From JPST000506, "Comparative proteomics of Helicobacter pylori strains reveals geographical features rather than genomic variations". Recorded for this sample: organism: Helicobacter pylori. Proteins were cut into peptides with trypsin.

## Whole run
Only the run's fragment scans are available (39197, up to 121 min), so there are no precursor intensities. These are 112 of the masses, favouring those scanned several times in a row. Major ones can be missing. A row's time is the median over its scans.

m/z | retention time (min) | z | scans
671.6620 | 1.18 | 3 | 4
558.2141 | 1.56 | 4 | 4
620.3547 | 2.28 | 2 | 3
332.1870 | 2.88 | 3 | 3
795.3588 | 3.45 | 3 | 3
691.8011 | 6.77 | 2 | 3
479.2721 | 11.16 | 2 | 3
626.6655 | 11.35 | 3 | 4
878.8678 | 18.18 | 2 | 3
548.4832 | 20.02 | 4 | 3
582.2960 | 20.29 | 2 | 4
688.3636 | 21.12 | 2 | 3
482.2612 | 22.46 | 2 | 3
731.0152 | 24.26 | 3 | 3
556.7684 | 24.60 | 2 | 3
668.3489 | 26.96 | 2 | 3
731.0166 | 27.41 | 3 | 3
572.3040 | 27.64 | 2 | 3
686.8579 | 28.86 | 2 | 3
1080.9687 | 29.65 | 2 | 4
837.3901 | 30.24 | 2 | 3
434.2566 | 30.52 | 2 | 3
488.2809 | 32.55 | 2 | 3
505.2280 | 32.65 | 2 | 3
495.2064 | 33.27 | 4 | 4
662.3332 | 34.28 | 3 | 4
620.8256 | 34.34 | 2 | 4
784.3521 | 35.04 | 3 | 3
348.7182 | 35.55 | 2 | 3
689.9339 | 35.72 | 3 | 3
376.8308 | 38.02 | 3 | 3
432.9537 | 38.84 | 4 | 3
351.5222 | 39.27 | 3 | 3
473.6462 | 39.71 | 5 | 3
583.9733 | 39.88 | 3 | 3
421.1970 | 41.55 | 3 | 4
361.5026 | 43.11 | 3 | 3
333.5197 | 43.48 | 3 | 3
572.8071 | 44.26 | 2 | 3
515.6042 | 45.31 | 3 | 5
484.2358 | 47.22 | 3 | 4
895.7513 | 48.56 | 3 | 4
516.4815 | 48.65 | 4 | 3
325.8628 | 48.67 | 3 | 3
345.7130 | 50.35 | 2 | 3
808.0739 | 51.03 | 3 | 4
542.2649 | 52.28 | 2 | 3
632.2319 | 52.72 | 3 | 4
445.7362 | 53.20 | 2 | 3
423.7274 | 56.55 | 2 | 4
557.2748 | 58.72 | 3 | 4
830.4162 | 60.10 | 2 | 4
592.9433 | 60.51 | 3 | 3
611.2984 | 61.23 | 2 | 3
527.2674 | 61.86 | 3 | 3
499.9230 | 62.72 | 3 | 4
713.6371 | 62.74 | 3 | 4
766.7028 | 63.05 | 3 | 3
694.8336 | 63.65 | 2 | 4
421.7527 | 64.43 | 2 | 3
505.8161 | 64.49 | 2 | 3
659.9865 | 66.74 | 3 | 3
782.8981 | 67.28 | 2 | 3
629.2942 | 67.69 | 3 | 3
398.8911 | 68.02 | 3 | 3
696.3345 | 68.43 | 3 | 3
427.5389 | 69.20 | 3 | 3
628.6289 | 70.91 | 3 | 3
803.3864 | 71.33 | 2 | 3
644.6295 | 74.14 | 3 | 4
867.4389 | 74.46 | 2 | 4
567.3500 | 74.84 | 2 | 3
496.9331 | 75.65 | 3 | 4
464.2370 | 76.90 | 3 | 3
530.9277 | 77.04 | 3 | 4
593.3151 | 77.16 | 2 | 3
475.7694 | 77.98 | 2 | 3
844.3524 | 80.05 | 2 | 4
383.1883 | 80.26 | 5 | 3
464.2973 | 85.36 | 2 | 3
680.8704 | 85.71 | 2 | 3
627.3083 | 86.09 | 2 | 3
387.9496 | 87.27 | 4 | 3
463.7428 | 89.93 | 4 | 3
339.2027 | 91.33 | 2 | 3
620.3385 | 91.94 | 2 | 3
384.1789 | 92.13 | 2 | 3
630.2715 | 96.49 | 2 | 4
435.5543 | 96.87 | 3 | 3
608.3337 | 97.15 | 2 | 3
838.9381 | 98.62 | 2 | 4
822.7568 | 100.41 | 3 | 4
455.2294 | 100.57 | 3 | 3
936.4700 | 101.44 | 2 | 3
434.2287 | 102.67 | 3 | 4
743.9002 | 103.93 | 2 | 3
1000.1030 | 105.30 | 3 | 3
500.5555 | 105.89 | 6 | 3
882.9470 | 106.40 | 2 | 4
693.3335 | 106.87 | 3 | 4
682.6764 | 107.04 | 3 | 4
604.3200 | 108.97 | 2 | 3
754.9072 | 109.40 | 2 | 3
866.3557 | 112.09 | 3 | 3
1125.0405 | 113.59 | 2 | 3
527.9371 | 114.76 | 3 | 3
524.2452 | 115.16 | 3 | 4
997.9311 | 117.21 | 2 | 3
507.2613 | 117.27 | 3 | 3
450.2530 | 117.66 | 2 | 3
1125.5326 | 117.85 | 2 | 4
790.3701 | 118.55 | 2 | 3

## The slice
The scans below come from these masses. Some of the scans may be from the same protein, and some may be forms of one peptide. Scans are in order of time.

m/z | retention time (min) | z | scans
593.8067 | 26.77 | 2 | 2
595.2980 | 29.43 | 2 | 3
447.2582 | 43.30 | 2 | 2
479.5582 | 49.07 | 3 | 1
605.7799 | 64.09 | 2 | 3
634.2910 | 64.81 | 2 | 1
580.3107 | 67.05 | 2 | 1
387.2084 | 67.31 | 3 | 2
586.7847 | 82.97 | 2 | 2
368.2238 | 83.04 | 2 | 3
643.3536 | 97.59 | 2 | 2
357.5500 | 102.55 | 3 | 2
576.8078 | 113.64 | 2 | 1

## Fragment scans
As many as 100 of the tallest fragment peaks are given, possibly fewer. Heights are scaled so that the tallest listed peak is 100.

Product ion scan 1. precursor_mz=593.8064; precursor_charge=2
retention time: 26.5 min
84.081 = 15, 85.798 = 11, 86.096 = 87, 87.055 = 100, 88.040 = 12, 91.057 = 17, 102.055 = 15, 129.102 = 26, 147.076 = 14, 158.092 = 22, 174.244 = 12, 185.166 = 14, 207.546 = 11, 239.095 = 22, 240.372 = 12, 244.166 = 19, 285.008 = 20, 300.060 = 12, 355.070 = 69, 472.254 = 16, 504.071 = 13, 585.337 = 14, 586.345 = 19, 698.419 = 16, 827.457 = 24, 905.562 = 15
Putative IDs:
1. SSNAEILNNPK (0.99)
Peak annotations:
84.081,immonium K-17
86.096,immonium L/I
87.055,immonium N
102.055,immonium E
129.102,y1-18
147.076,a2
244.166,y2
472.254,y4
585.337,y5
698.419,y6
827.457,y7

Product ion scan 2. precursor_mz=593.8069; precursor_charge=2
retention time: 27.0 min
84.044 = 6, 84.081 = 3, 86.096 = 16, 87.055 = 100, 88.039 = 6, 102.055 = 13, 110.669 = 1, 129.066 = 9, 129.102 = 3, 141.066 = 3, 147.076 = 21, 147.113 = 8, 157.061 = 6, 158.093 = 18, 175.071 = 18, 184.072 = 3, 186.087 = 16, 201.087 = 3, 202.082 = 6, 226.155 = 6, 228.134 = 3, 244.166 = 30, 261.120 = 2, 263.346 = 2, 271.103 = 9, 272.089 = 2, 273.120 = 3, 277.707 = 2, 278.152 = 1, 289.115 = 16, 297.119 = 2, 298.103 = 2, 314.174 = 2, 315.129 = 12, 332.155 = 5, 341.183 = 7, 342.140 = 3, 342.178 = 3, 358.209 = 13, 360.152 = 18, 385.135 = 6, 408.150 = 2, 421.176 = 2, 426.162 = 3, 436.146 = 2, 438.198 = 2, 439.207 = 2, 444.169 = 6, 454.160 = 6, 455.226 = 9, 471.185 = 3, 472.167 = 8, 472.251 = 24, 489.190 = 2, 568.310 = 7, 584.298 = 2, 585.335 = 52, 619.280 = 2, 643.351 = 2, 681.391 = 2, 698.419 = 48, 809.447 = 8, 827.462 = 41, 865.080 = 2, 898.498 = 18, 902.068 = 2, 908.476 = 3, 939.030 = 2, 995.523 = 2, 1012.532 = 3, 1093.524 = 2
Same precursor as scan 1. Recurring here: scan 1's y2, y4, y5, y6 and y7.
Putative IDs:
1. SSNAEILNNPK (0.99)
Peak annotations:
84.044,immonium E-18
84.081,immonium K-17
86.096,immonium L/I
87.055,immonium N
102.055,immonium E
129.102,y1-18
147.076,a2
147.113,y1
157.061,b2-18
158.093,int. NA-28
175.071,b2
184.072,int. SN-18
186.087,int. NA
201.087,int. AE
202.082,int. SN
226.155,y2-18
228.134,int. LN
244.166,y2
261.120,a3
271.103,b3-18
272.089,b3-17
273.120,int. SNA
289.115,b3
297.119,int. NAE-18
315.129,int. NAE
332.155,a4
341.183,y3-17
342.140,b4-18
342.178,int. LNN
358.209,y3
360.152,b4
455.226,y4-17
471.185,b5-18
472.167,b5-17
472.251,y4
489.190,b5
568.310,y5-17
585.335,y5
681.391,y6-17
698.419,y6
809.447,y7-18
827.462,y7
898.498,y8
995.523,y9-17

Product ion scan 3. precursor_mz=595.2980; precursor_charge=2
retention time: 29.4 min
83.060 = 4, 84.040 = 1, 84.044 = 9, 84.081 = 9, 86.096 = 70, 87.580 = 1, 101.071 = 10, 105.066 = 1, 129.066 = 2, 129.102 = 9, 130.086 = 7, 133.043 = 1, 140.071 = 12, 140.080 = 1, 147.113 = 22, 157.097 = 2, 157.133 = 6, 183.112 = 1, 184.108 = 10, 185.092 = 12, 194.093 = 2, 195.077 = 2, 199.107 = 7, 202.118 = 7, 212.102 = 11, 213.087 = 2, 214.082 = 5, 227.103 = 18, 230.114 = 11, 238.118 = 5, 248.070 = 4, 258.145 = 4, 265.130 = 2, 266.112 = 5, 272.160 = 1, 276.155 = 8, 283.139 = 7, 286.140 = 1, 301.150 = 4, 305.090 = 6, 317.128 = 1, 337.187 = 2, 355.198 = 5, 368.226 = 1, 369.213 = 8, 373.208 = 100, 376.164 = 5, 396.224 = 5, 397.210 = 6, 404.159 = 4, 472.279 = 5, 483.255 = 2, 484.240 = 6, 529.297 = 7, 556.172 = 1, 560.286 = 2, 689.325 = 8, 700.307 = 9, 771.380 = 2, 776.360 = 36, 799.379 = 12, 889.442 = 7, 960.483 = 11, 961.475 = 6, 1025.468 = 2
Putative IDs:
1. QTAISC(cam)GVPEK (0.99)
Peak annotations:
84.044,immonium E-18
84.081,immonium K-17
86.096,immonium L/I
101.071,a1
129.102,y1-18
130.086,y1-17
133.043,immonium C(cam)
147.113,y1
157.097,int. GV
199.107,int. PE-28
202.118,a2
212.102,b2-18
213.087,b2-17
227.103,int. PE
230.114,b2
248.070,int. SC(cam)
258.145,y2-18
272.160,int. AIS
276.155,y2
283.139,b3-18
301.150,b3
305.090,int. SC(cam)G
317.128,int. C(cam)GV
355.198,y3-18
373.208,y3
396.224,b4-18
397.210,b4-17
404.159,int. SC(cam)GV
472.279,y4
483.255,b5-18
484.240,b5-17
529.297,y5
689.325,y6
700.307,b7-18
776.360,y7
799.379,b8-18
889.442,y8
960.483,y9
1025.468,b10-18

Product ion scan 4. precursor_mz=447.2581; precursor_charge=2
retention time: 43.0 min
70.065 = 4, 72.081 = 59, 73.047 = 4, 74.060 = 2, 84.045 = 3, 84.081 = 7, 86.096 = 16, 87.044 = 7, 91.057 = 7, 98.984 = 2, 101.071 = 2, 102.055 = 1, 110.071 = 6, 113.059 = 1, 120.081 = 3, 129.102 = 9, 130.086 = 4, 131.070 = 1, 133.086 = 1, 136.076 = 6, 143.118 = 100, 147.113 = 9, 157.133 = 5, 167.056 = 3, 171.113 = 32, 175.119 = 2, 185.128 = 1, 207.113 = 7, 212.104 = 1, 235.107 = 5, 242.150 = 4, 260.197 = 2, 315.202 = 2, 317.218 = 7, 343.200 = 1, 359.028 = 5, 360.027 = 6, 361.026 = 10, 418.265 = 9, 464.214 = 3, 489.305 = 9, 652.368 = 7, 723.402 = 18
Putative IDs:
1. AVAYATGIK (0.99)
Peak annotations:
72.081,immonium V
74.060,immonium T
84.081,immonium K-17
86.096,immonium L/I
129.102,y1-18
130.086,y1-17
136.076,immonium Y
143.118,a2
147.113,y1
171.113,b2
207.113,int. AY-28
235.107,int. AY
242.150,b3
260.197,y2
317.218,y3
343.200,int. ATGI
418.265,y4
489.305,y5
652.368,y6
723.402,y7

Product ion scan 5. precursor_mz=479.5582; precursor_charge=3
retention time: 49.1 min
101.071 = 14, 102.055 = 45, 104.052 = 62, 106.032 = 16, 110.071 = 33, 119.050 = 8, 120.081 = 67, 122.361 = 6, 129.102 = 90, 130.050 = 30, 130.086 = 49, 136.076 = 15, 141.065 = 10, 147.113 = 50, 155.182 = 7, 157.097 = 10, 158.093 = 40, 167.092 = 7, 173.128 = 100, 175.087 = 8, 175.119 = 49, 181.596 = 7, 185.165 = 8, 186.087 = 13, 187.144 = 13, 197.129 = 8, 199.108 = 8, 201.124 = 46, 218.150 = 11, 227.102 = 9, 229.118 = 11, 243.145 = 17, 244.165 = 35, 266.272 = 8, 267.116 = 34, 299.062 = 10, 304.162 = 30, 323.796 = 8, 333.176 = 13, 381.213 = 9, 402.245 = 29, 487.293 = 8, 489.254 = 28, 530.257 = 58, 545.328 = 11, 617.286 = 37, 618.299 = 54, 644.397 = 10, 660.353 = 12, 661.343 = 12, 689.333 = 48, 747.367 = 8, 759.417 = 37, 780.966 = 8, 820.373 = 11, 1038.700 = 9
Putative IDs:
1. (cam)-RQFEAMSPEER (0.55)
Peak annotations:
101.071,immonium Q
102.055,immonium E
104.052,immonium M
120.081,immonium F
158.093,y1-17
175.119,y1
304.162,y2
489.254,b3
530.257,y4
617.286,y5
618.299,b4
661.343,a5
689.333,b5
820.373,b6

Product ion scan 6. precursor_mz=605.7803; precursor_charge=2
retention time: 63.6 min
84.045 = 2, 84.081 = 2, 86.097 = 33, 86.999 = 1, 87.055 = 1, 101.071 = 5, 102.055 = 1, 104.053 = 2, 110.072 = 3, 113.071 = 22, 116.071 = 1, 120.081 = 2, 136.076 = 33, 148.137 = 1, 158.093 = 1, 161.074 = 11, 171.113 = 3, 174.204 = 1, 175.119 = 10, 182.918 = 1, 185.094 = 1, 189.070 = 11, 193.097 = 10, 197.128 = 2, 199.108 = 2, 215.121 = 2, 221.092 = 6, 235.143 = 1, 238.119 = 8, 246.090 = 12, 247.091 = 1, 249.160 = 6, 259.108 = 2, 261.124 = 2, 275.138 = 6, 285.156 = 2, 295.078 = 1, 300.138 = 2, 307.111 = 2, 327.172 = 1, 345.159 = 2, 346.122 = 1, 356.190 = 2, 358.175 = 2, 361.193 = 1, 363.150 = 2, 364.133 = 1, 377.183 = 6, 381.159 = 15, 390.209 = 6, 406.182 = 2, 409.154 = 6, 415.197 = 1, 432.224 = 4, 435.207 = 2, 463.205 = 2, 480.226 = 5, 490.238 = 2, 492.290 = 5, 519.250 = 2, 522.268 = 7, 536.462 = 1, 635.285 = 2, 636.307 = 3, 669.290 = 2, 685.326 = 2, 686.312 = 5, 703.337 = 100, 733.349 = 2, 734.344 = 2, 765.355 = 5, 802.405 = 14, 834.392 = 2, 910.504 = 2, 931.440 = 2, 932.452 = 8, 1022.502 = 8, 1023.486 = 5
Putative IDs:
1. GMGYVPSENTR (0.99)
Peak annotations:
84.045,immonium E-18
87.055,immonium N
102.055,immonium E
104.053,immonium M
136.076,immonium Y
158.093,y1-17
161.074,a2
175.119,y1
185.094,int. PS
189.070,b2
193.097,int. GY-28
197.128,int. VP
221.092,int. GY
246.090,b3
381.159,a4
390.209,y3
409.154,b4
519.250,y4
685.326,y6-18
686.312,y6-17
703.337,y6
802.405,y7

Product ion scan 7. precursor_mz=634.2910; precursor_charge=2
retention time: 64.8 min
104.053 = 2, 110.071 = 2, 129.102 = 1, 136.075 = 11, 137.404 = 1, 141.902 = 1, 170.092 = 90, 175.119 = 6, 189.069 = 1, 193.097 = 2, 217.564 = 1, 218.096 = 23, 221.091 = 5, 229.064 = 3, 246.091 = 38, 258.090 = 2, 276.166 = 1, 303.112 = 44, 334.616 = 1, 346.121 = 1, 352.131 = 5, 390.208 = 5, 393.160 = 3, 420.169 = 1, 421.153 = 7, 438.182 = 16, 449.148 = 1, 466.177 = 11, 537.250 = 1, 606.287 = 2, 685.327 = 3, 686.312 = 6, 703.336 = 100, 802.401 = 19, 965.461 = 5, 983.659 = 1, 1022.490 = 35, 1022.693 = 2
Compared with scan 6, this peptide measures about 57.02 Da heavier. The peaks in common include scan 6's y1, y3, y6 and y7. Moved by the same mass: that scan's b2 to 246.091, b3 to 303.112, b4 to 466.177.
Putative IDs:
1. (cam)-GMGYVPSENTR (0.55)
2. GM(cam)GYVPSENTR (0.15)
Peak annotations (first sequence):
104.053,immonium M
136.075,immonium Y
175.119,y1
189.069,int. MG
193.097,int. GY-28
218.096,a2
221.091,int. GY
246.091,b2
276.166,y2
303.112,b3
352.131,int. MGY
390.208,y3
438.182,a4
466.177,b4
606.287,y5
685.327,y6-18
686.312,y6-17
703.336,y6
802.401,y7
965.461,y8
1022.490,y9

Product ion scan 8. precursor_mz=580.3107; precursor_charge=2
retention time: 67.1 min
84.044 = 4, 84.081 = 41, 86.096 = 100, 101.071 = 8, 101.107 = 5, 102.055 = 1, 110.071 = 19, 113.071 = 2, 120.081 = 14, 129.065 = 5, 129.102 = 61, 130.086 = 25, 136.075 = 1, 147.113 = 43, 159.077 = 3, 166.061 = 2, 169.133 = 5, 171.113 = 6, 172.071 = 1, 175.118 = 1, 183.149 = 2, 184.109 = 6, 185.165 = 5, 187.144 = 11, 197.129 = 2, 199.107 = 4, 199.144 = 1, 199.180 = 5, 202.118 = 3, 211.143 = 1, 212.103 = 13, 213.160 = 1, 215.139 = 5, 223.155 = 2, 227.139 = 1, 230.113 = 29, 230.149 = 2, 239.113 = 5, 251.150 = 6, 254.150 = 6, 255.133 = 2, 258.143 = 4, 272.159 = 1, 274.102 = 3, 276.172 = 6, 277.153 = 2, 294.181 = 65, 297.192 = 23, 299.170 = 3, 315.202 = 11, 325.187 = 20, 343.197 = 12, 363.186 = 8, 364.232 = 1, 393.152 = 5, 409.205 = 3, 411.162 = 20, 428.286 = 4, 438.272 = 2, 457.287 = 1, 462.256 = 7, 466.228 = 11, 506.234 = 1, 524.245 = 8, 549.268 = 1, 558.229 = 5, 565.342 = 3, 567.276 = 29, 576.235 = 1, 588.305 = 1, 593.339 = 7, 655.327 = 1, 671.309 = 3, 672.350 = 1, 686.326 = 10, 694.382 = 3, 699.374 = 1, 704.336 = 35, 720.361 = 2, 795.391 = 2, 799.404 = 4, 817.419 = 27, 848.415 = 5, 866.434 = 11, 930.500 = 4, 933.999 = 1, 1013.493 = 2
Putative IDs:
1. AGTIIHTGDFK (0.99)
Peak annotations:
84.081,immonium K-17
86.096,immonium L/I
101.071,a2
101.107,immonium K
110.071,immonium H
120.081,immonium F
129.065,b2
129.102,y1-18
130.086,y1-17
147.113,y1
159.077,int. GT
187.144,int. TI-28
197.129,int. TI-18
202.118,a3
212.103,b3-18
215.139,int. TI
223.155,int. IH-28
230.113,b3
239.113,int. HT
251.150,int. IH
254.150,int. GTI-18
272.159,int. GTI
274.102,int. TGD
276.172,y2-18
277.153,y2-17
294.181,y2
315.202,a4
325.187,b4-18
343.197,b4
364.232,int. IIH
409.205,y3
411.162,int. HTGD
438.272,b5-18
466.228,y4
549.268,y5-18
565.342,a6
567.276,y5
593.339,b6
686.326,y6-18
694.382,b7
704.336,y6
799.404,y7-18
817.419,y7
866.434,b9
930.500,y8
1013.493,b10

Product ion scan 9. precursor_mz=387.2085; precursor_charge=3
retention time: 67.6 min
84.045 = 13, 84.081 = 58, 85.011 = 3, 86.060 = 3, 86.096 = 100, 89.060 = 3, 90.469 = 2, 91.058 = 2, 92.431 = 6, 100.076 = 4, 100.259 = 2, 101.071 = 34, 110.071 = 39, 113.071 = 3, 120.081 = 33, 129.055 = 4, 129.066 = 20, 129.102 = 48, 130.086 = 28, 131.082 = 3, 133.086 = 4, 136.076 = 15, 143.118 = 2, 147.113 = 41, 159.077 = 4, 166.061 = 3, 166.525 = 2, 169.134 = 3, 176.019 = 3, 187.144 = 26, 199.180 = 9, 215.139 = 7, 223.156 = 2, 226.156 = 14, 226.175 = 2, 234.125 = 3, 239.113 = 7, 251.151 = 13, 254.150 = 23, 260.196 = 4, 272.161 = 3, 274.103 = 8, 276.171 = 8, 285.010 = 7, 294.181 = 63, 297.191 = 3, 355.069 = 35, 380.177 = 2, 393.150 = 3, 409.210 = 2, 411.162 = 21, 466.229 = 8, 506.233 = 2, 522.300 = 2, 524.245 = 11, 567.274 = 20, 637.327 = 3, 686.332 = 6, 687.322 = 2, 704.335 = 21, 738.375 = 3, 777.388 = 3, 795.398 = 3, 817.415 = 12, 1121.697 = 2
The same neutral mass as scan 8, at another charge. Shared peaks include scan 8's b2, y1, y2, y3, y4, y5, y6 and y7.
Putative IDs:
1. AGTIIHTGDFK (0.99)
Peak annotations:
84.081,immonium K-17
86.096,immonium L/I
101.071,a2
110.071,immonium H
120.081,immonium F
129.066,b2
129.102,y1-18
130.086,y1-17
131.082,int. GT-28
147.113,y1
159.077,int. GT
187.144,int. TI-28
215.139,int. TI
223.156,int. IH-28
239.113,int. HT
251.151,int. IH
254.150,int. GTI-18
272.161,int. GTI
274.103,int. TGD
276.171,y2-18
294.181,y2
409.210,y3
411.162,int. HTGD
466.229,y4
567.274,y5
686.332,y6-18
704.335,y6
817.415,y7

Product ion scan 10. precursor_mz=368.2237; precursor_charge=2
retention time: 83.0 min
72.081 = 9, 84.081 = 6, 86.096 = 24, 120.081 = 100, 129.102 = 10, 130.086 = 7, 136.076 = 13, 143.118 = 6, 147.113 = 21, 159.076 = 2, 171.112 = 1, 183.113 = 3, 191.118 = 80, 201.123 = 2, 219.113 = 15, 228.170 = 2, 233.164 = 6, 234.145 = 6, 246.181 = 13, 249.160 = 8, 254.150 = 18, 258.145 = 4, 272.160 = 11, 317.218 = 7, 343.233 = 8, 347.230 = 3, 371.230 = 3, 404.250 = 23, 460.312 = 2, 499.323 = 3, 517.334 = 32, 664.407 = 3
Putative IDs:
1. AFLSAVK (0.99)
Peak annotations:
72.081,immonium V
84.081,immonium K-17
86.096,immonium L/I
120.081,immonium F
129.102,y1-18
130.086,y1-17
143.118,int. AV-28
147.113,y1
159.076,int. SA
171.112,int. AV
183.113,int. LS-18
191.118,a2
201.123,int. LS
219.113,b2
228.170,y2-18
246.181,y2
254.150,int. LSA-18
258.145,int. SAV
272.160,int. LSA
317.218,y3
371.230,int. LSAV
404.250,y4
499.323,y5-18
517.334,y5
664.407,y6

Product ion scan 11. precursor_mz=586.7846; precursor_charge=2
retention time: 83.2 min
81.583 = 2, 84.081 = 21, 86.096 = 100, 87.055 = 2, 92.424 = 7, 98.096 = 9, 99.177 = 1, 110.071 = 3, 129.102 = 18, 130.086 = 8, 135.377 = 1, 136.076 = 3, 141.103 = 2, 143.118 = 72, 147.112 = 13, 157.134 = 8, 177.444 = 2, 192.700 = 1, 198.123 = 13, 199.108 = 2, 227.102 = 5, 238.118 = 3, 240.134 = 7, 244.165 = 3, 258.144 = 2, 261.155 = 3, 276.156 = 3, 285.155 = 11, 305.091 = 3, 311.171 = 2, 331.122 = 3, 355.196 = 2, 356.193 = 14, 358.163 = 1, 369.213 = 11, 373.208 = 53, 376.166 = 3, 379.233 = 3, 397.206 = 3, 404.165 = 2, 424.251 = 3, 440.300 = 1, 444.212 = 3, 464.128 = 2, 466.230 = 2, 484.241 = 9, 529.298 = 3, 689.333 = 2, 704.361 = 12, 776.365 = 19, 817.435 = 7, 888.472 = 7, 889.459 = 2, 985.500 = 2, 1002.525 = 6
Relative to scan 3, this peptide measures about 17.03 Da lighter. The peaks in common include scan 3's y1, y2, y3, y5, y6, y7 and y8.
Putative IDs:
1. (pyro)-QTAISC(cam)GVPEK (0.99)
Peak annotations:
84.081,immonium K-17
86.096,immonium L/I
129.102,y1-18
130.086,y1-17
147.112,y1
199.108,int. PE-28
227.102,int. PE
258.144,y2-18
276.156,y2
305.091,int. SC(cam)G
355.196,y3-18
369.213,a4
373.208,y3
397.206,b4
466.230,b5-18
484.241,b5
529.298,y5
689.333,y6
776.365,y7
889.459,y8

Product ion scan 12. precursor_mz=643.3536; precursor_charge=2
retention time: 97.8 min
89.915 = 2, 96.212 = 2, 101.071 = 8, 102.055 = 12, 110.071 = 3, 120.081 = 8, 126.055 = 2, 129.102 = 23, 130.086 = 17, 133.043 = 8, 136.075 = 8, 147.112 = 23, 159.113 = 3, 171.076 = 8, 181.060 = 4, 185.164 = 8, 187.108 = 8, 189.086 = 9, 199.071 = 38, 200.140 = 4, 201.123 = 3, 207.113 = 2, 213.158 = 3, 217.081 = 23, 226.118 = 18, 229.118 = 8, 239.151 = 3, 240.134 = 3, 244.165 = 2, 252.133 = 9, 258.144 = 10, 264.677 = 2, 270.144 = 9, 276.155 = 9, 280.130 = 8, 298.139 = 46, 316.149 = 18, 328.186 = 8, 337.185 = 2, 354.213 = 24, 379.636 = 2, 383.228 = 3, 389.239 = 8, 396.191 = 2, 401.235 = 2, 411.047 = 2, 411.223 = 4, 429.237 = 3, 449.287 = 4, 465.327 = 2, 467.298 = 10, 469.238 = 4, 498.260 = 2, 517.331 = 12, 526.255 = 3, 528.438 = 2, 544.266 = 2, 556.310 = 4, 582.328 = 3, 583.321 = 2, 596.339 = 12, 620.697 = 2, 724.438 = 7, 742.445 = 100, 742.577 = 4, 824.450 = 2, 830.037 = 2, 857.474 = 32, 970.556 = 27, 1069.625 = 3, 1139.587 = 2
Putative IDs:
1. ESVLDPQKLEK (0.99)
Peak annotations:
101.071,immonium Q
102.055,a1
129.102,y1-18
130.086,y1-17
147.112,y1
159.113,int. SV-28
185.164,int. VL-28
187.108,int. SV
189.086,a2
199.071,b2-18
201.123,int. LD-28
213.158,int. VL
217.081,b2
226.118,int. PQ
229.118,int. LD
258.144,y2-18
276.155,y2
298.139,b3-18
316.149,b3
328.186,int. VLD
354.213,int. PQK
389.239,y3
411.223,b4-18
429.237,b4
467.298,int. PQKL
469.238,int. DPQK
517.331,y4
526.255,b5-18
544.266,b5
596.339,int. PQKLE
724.438,y6-18
742.445,y6
857.474,y7
970.556,y8
1069.625,y9
1139.587,b10

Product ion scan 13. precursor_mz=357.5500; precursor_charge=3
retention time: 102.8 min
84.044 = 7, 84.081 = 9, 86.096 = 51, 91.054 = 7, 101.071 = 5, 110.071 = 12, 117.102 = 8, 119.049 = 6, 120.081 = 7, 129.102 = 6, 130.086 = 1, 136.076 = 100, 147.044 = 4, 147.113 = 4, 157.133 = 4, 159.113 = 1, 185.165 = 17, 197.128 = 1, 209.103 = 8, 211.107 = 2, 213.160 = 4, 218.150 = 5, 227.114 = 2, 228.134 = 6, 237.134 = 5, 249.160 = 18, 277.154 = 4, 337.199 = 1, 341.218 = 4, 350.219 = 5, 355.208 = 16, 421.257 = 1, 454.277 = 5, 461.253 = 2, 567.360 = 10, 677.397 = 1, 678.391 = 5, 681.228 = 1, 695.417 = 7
Putative IDs:
1. YLVQLVHAK (0.99)
Peak annotations:
84.044,immonium Q-17
84.081,immonium K-17
86.096,immonium L/I
101.071,immonium Q
110.071,immonium H
129.102,y1-18
130.086,y1-17
136.076,immonium Y
147.113,y1
185.165,int. LV-28
209.103,int. HA
213.160,int. LV
218.150,y2
228.134,int. VQ
237.134,int. VH
249.160,a2
277.154,b2
337.199,y3-18
341.218,int. LVQ
350.219,int. LVH
355.208,y3
421.257,int. LVHA
454.277,y4
567.360,y5
678.391,y6-17
695.417,y6

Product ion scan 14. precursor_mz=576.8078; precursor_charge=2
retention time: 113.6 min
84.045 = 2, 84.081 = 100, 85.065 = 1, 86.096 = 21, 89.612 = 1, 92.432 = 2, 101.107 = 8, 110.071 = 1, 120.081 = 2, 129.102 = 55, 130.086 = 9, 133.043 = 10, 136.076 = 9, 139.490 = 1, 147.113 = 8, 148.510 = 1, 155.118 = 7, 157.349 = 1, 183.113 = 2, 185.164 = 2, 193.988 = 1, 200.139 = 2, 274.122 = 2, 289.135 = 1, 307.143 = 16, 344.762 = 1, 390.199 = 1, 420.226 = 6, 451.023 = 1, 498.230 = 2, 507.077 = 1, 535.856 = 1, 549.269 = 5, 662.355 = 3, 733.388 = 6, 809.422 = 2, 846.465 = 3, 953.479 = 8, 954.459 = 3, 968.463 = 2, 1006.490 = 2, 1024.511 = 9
Putative IDs:
1. KAGSFLELC(cam)K (0.99)
Peak annotations:
84.045,immonium E-18
84.081,immonium K-17
86.096,immonium L/I
101.107,a1
120.081,immonium F
129.102,y1-18
130.086,y1-17
133.043,immonium C(cam)
147.113,y1
183.113,b2-17
200.139,b2
289.135,y2-18
307.143,y2
390.199,int. FLE
420.226,y3
549.269,y4
662.355,y5
733.388,b7
809.422,y6
846.465,b8
953.479,y8
1024.511,y9

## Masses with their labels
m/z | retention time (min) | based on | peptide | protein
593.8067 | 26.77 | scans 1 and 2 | SSNAEILNNPK | rnj
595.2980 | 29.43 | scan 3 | QTAISC(cam)GVPEK | a variant or close relative of rnj
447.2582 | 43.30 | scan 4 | AVAYATGIK | oorB
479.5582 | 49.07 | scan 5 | (cam)-RQFEAMSPEER (uncertain) | oorB, if the peptide is right
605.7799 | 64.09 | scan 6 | GMGYVPSENTR | rpoA
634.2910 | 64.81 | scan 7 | (cam)-GMGYVPSENTR (uncertain) | rpoA, if the peptide is right
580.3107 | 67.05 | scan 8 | AGTIIHTGDFK | rnj
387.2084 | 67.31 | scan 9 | AGTIIHTGDFK | rnj
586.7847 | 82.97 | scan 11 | (pyro)-QTAISC(cam)GVPEK | a variant or close relative of rnj
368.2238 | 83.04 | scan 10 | AFLSAVK | rpoA
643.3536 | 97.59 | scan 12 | ESVLDPQKLEK | oorB
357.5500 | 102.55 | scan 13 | YLVQLVHAK | hemE
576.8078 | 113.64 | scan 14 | KAGSFLELC(cam)K | hemE

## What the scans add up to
- Scans 1, 2, 3, 8, 9 and 11: 3 peptides of Ribonuclease J (rnj, Q9ZJI6) or of its close relatives.
- Scans 4 and 12: 2 peptides of OorB subunit of 2-oxoglutarate:acceptor oxidoreductase (oorB, O68229). These scans cover residues 73-81 and 172-182 of its 274 residues. Scan 5 may belong here too.
- Scans 6 and 10: 2 peptides of DNA-directed RNA polymerase subunit alpha (rpoA, Q9ZJT5). These scans cover residues 156-166 and 219-225 of its 344 residues. Scan 7 may belong here too.
- Scans 13 and 14: 2 peptides of Uroporphyrinogen decarboxylase (hemE, O25325). These scans cover residues 36-45 and 328-336 of its 339 residues.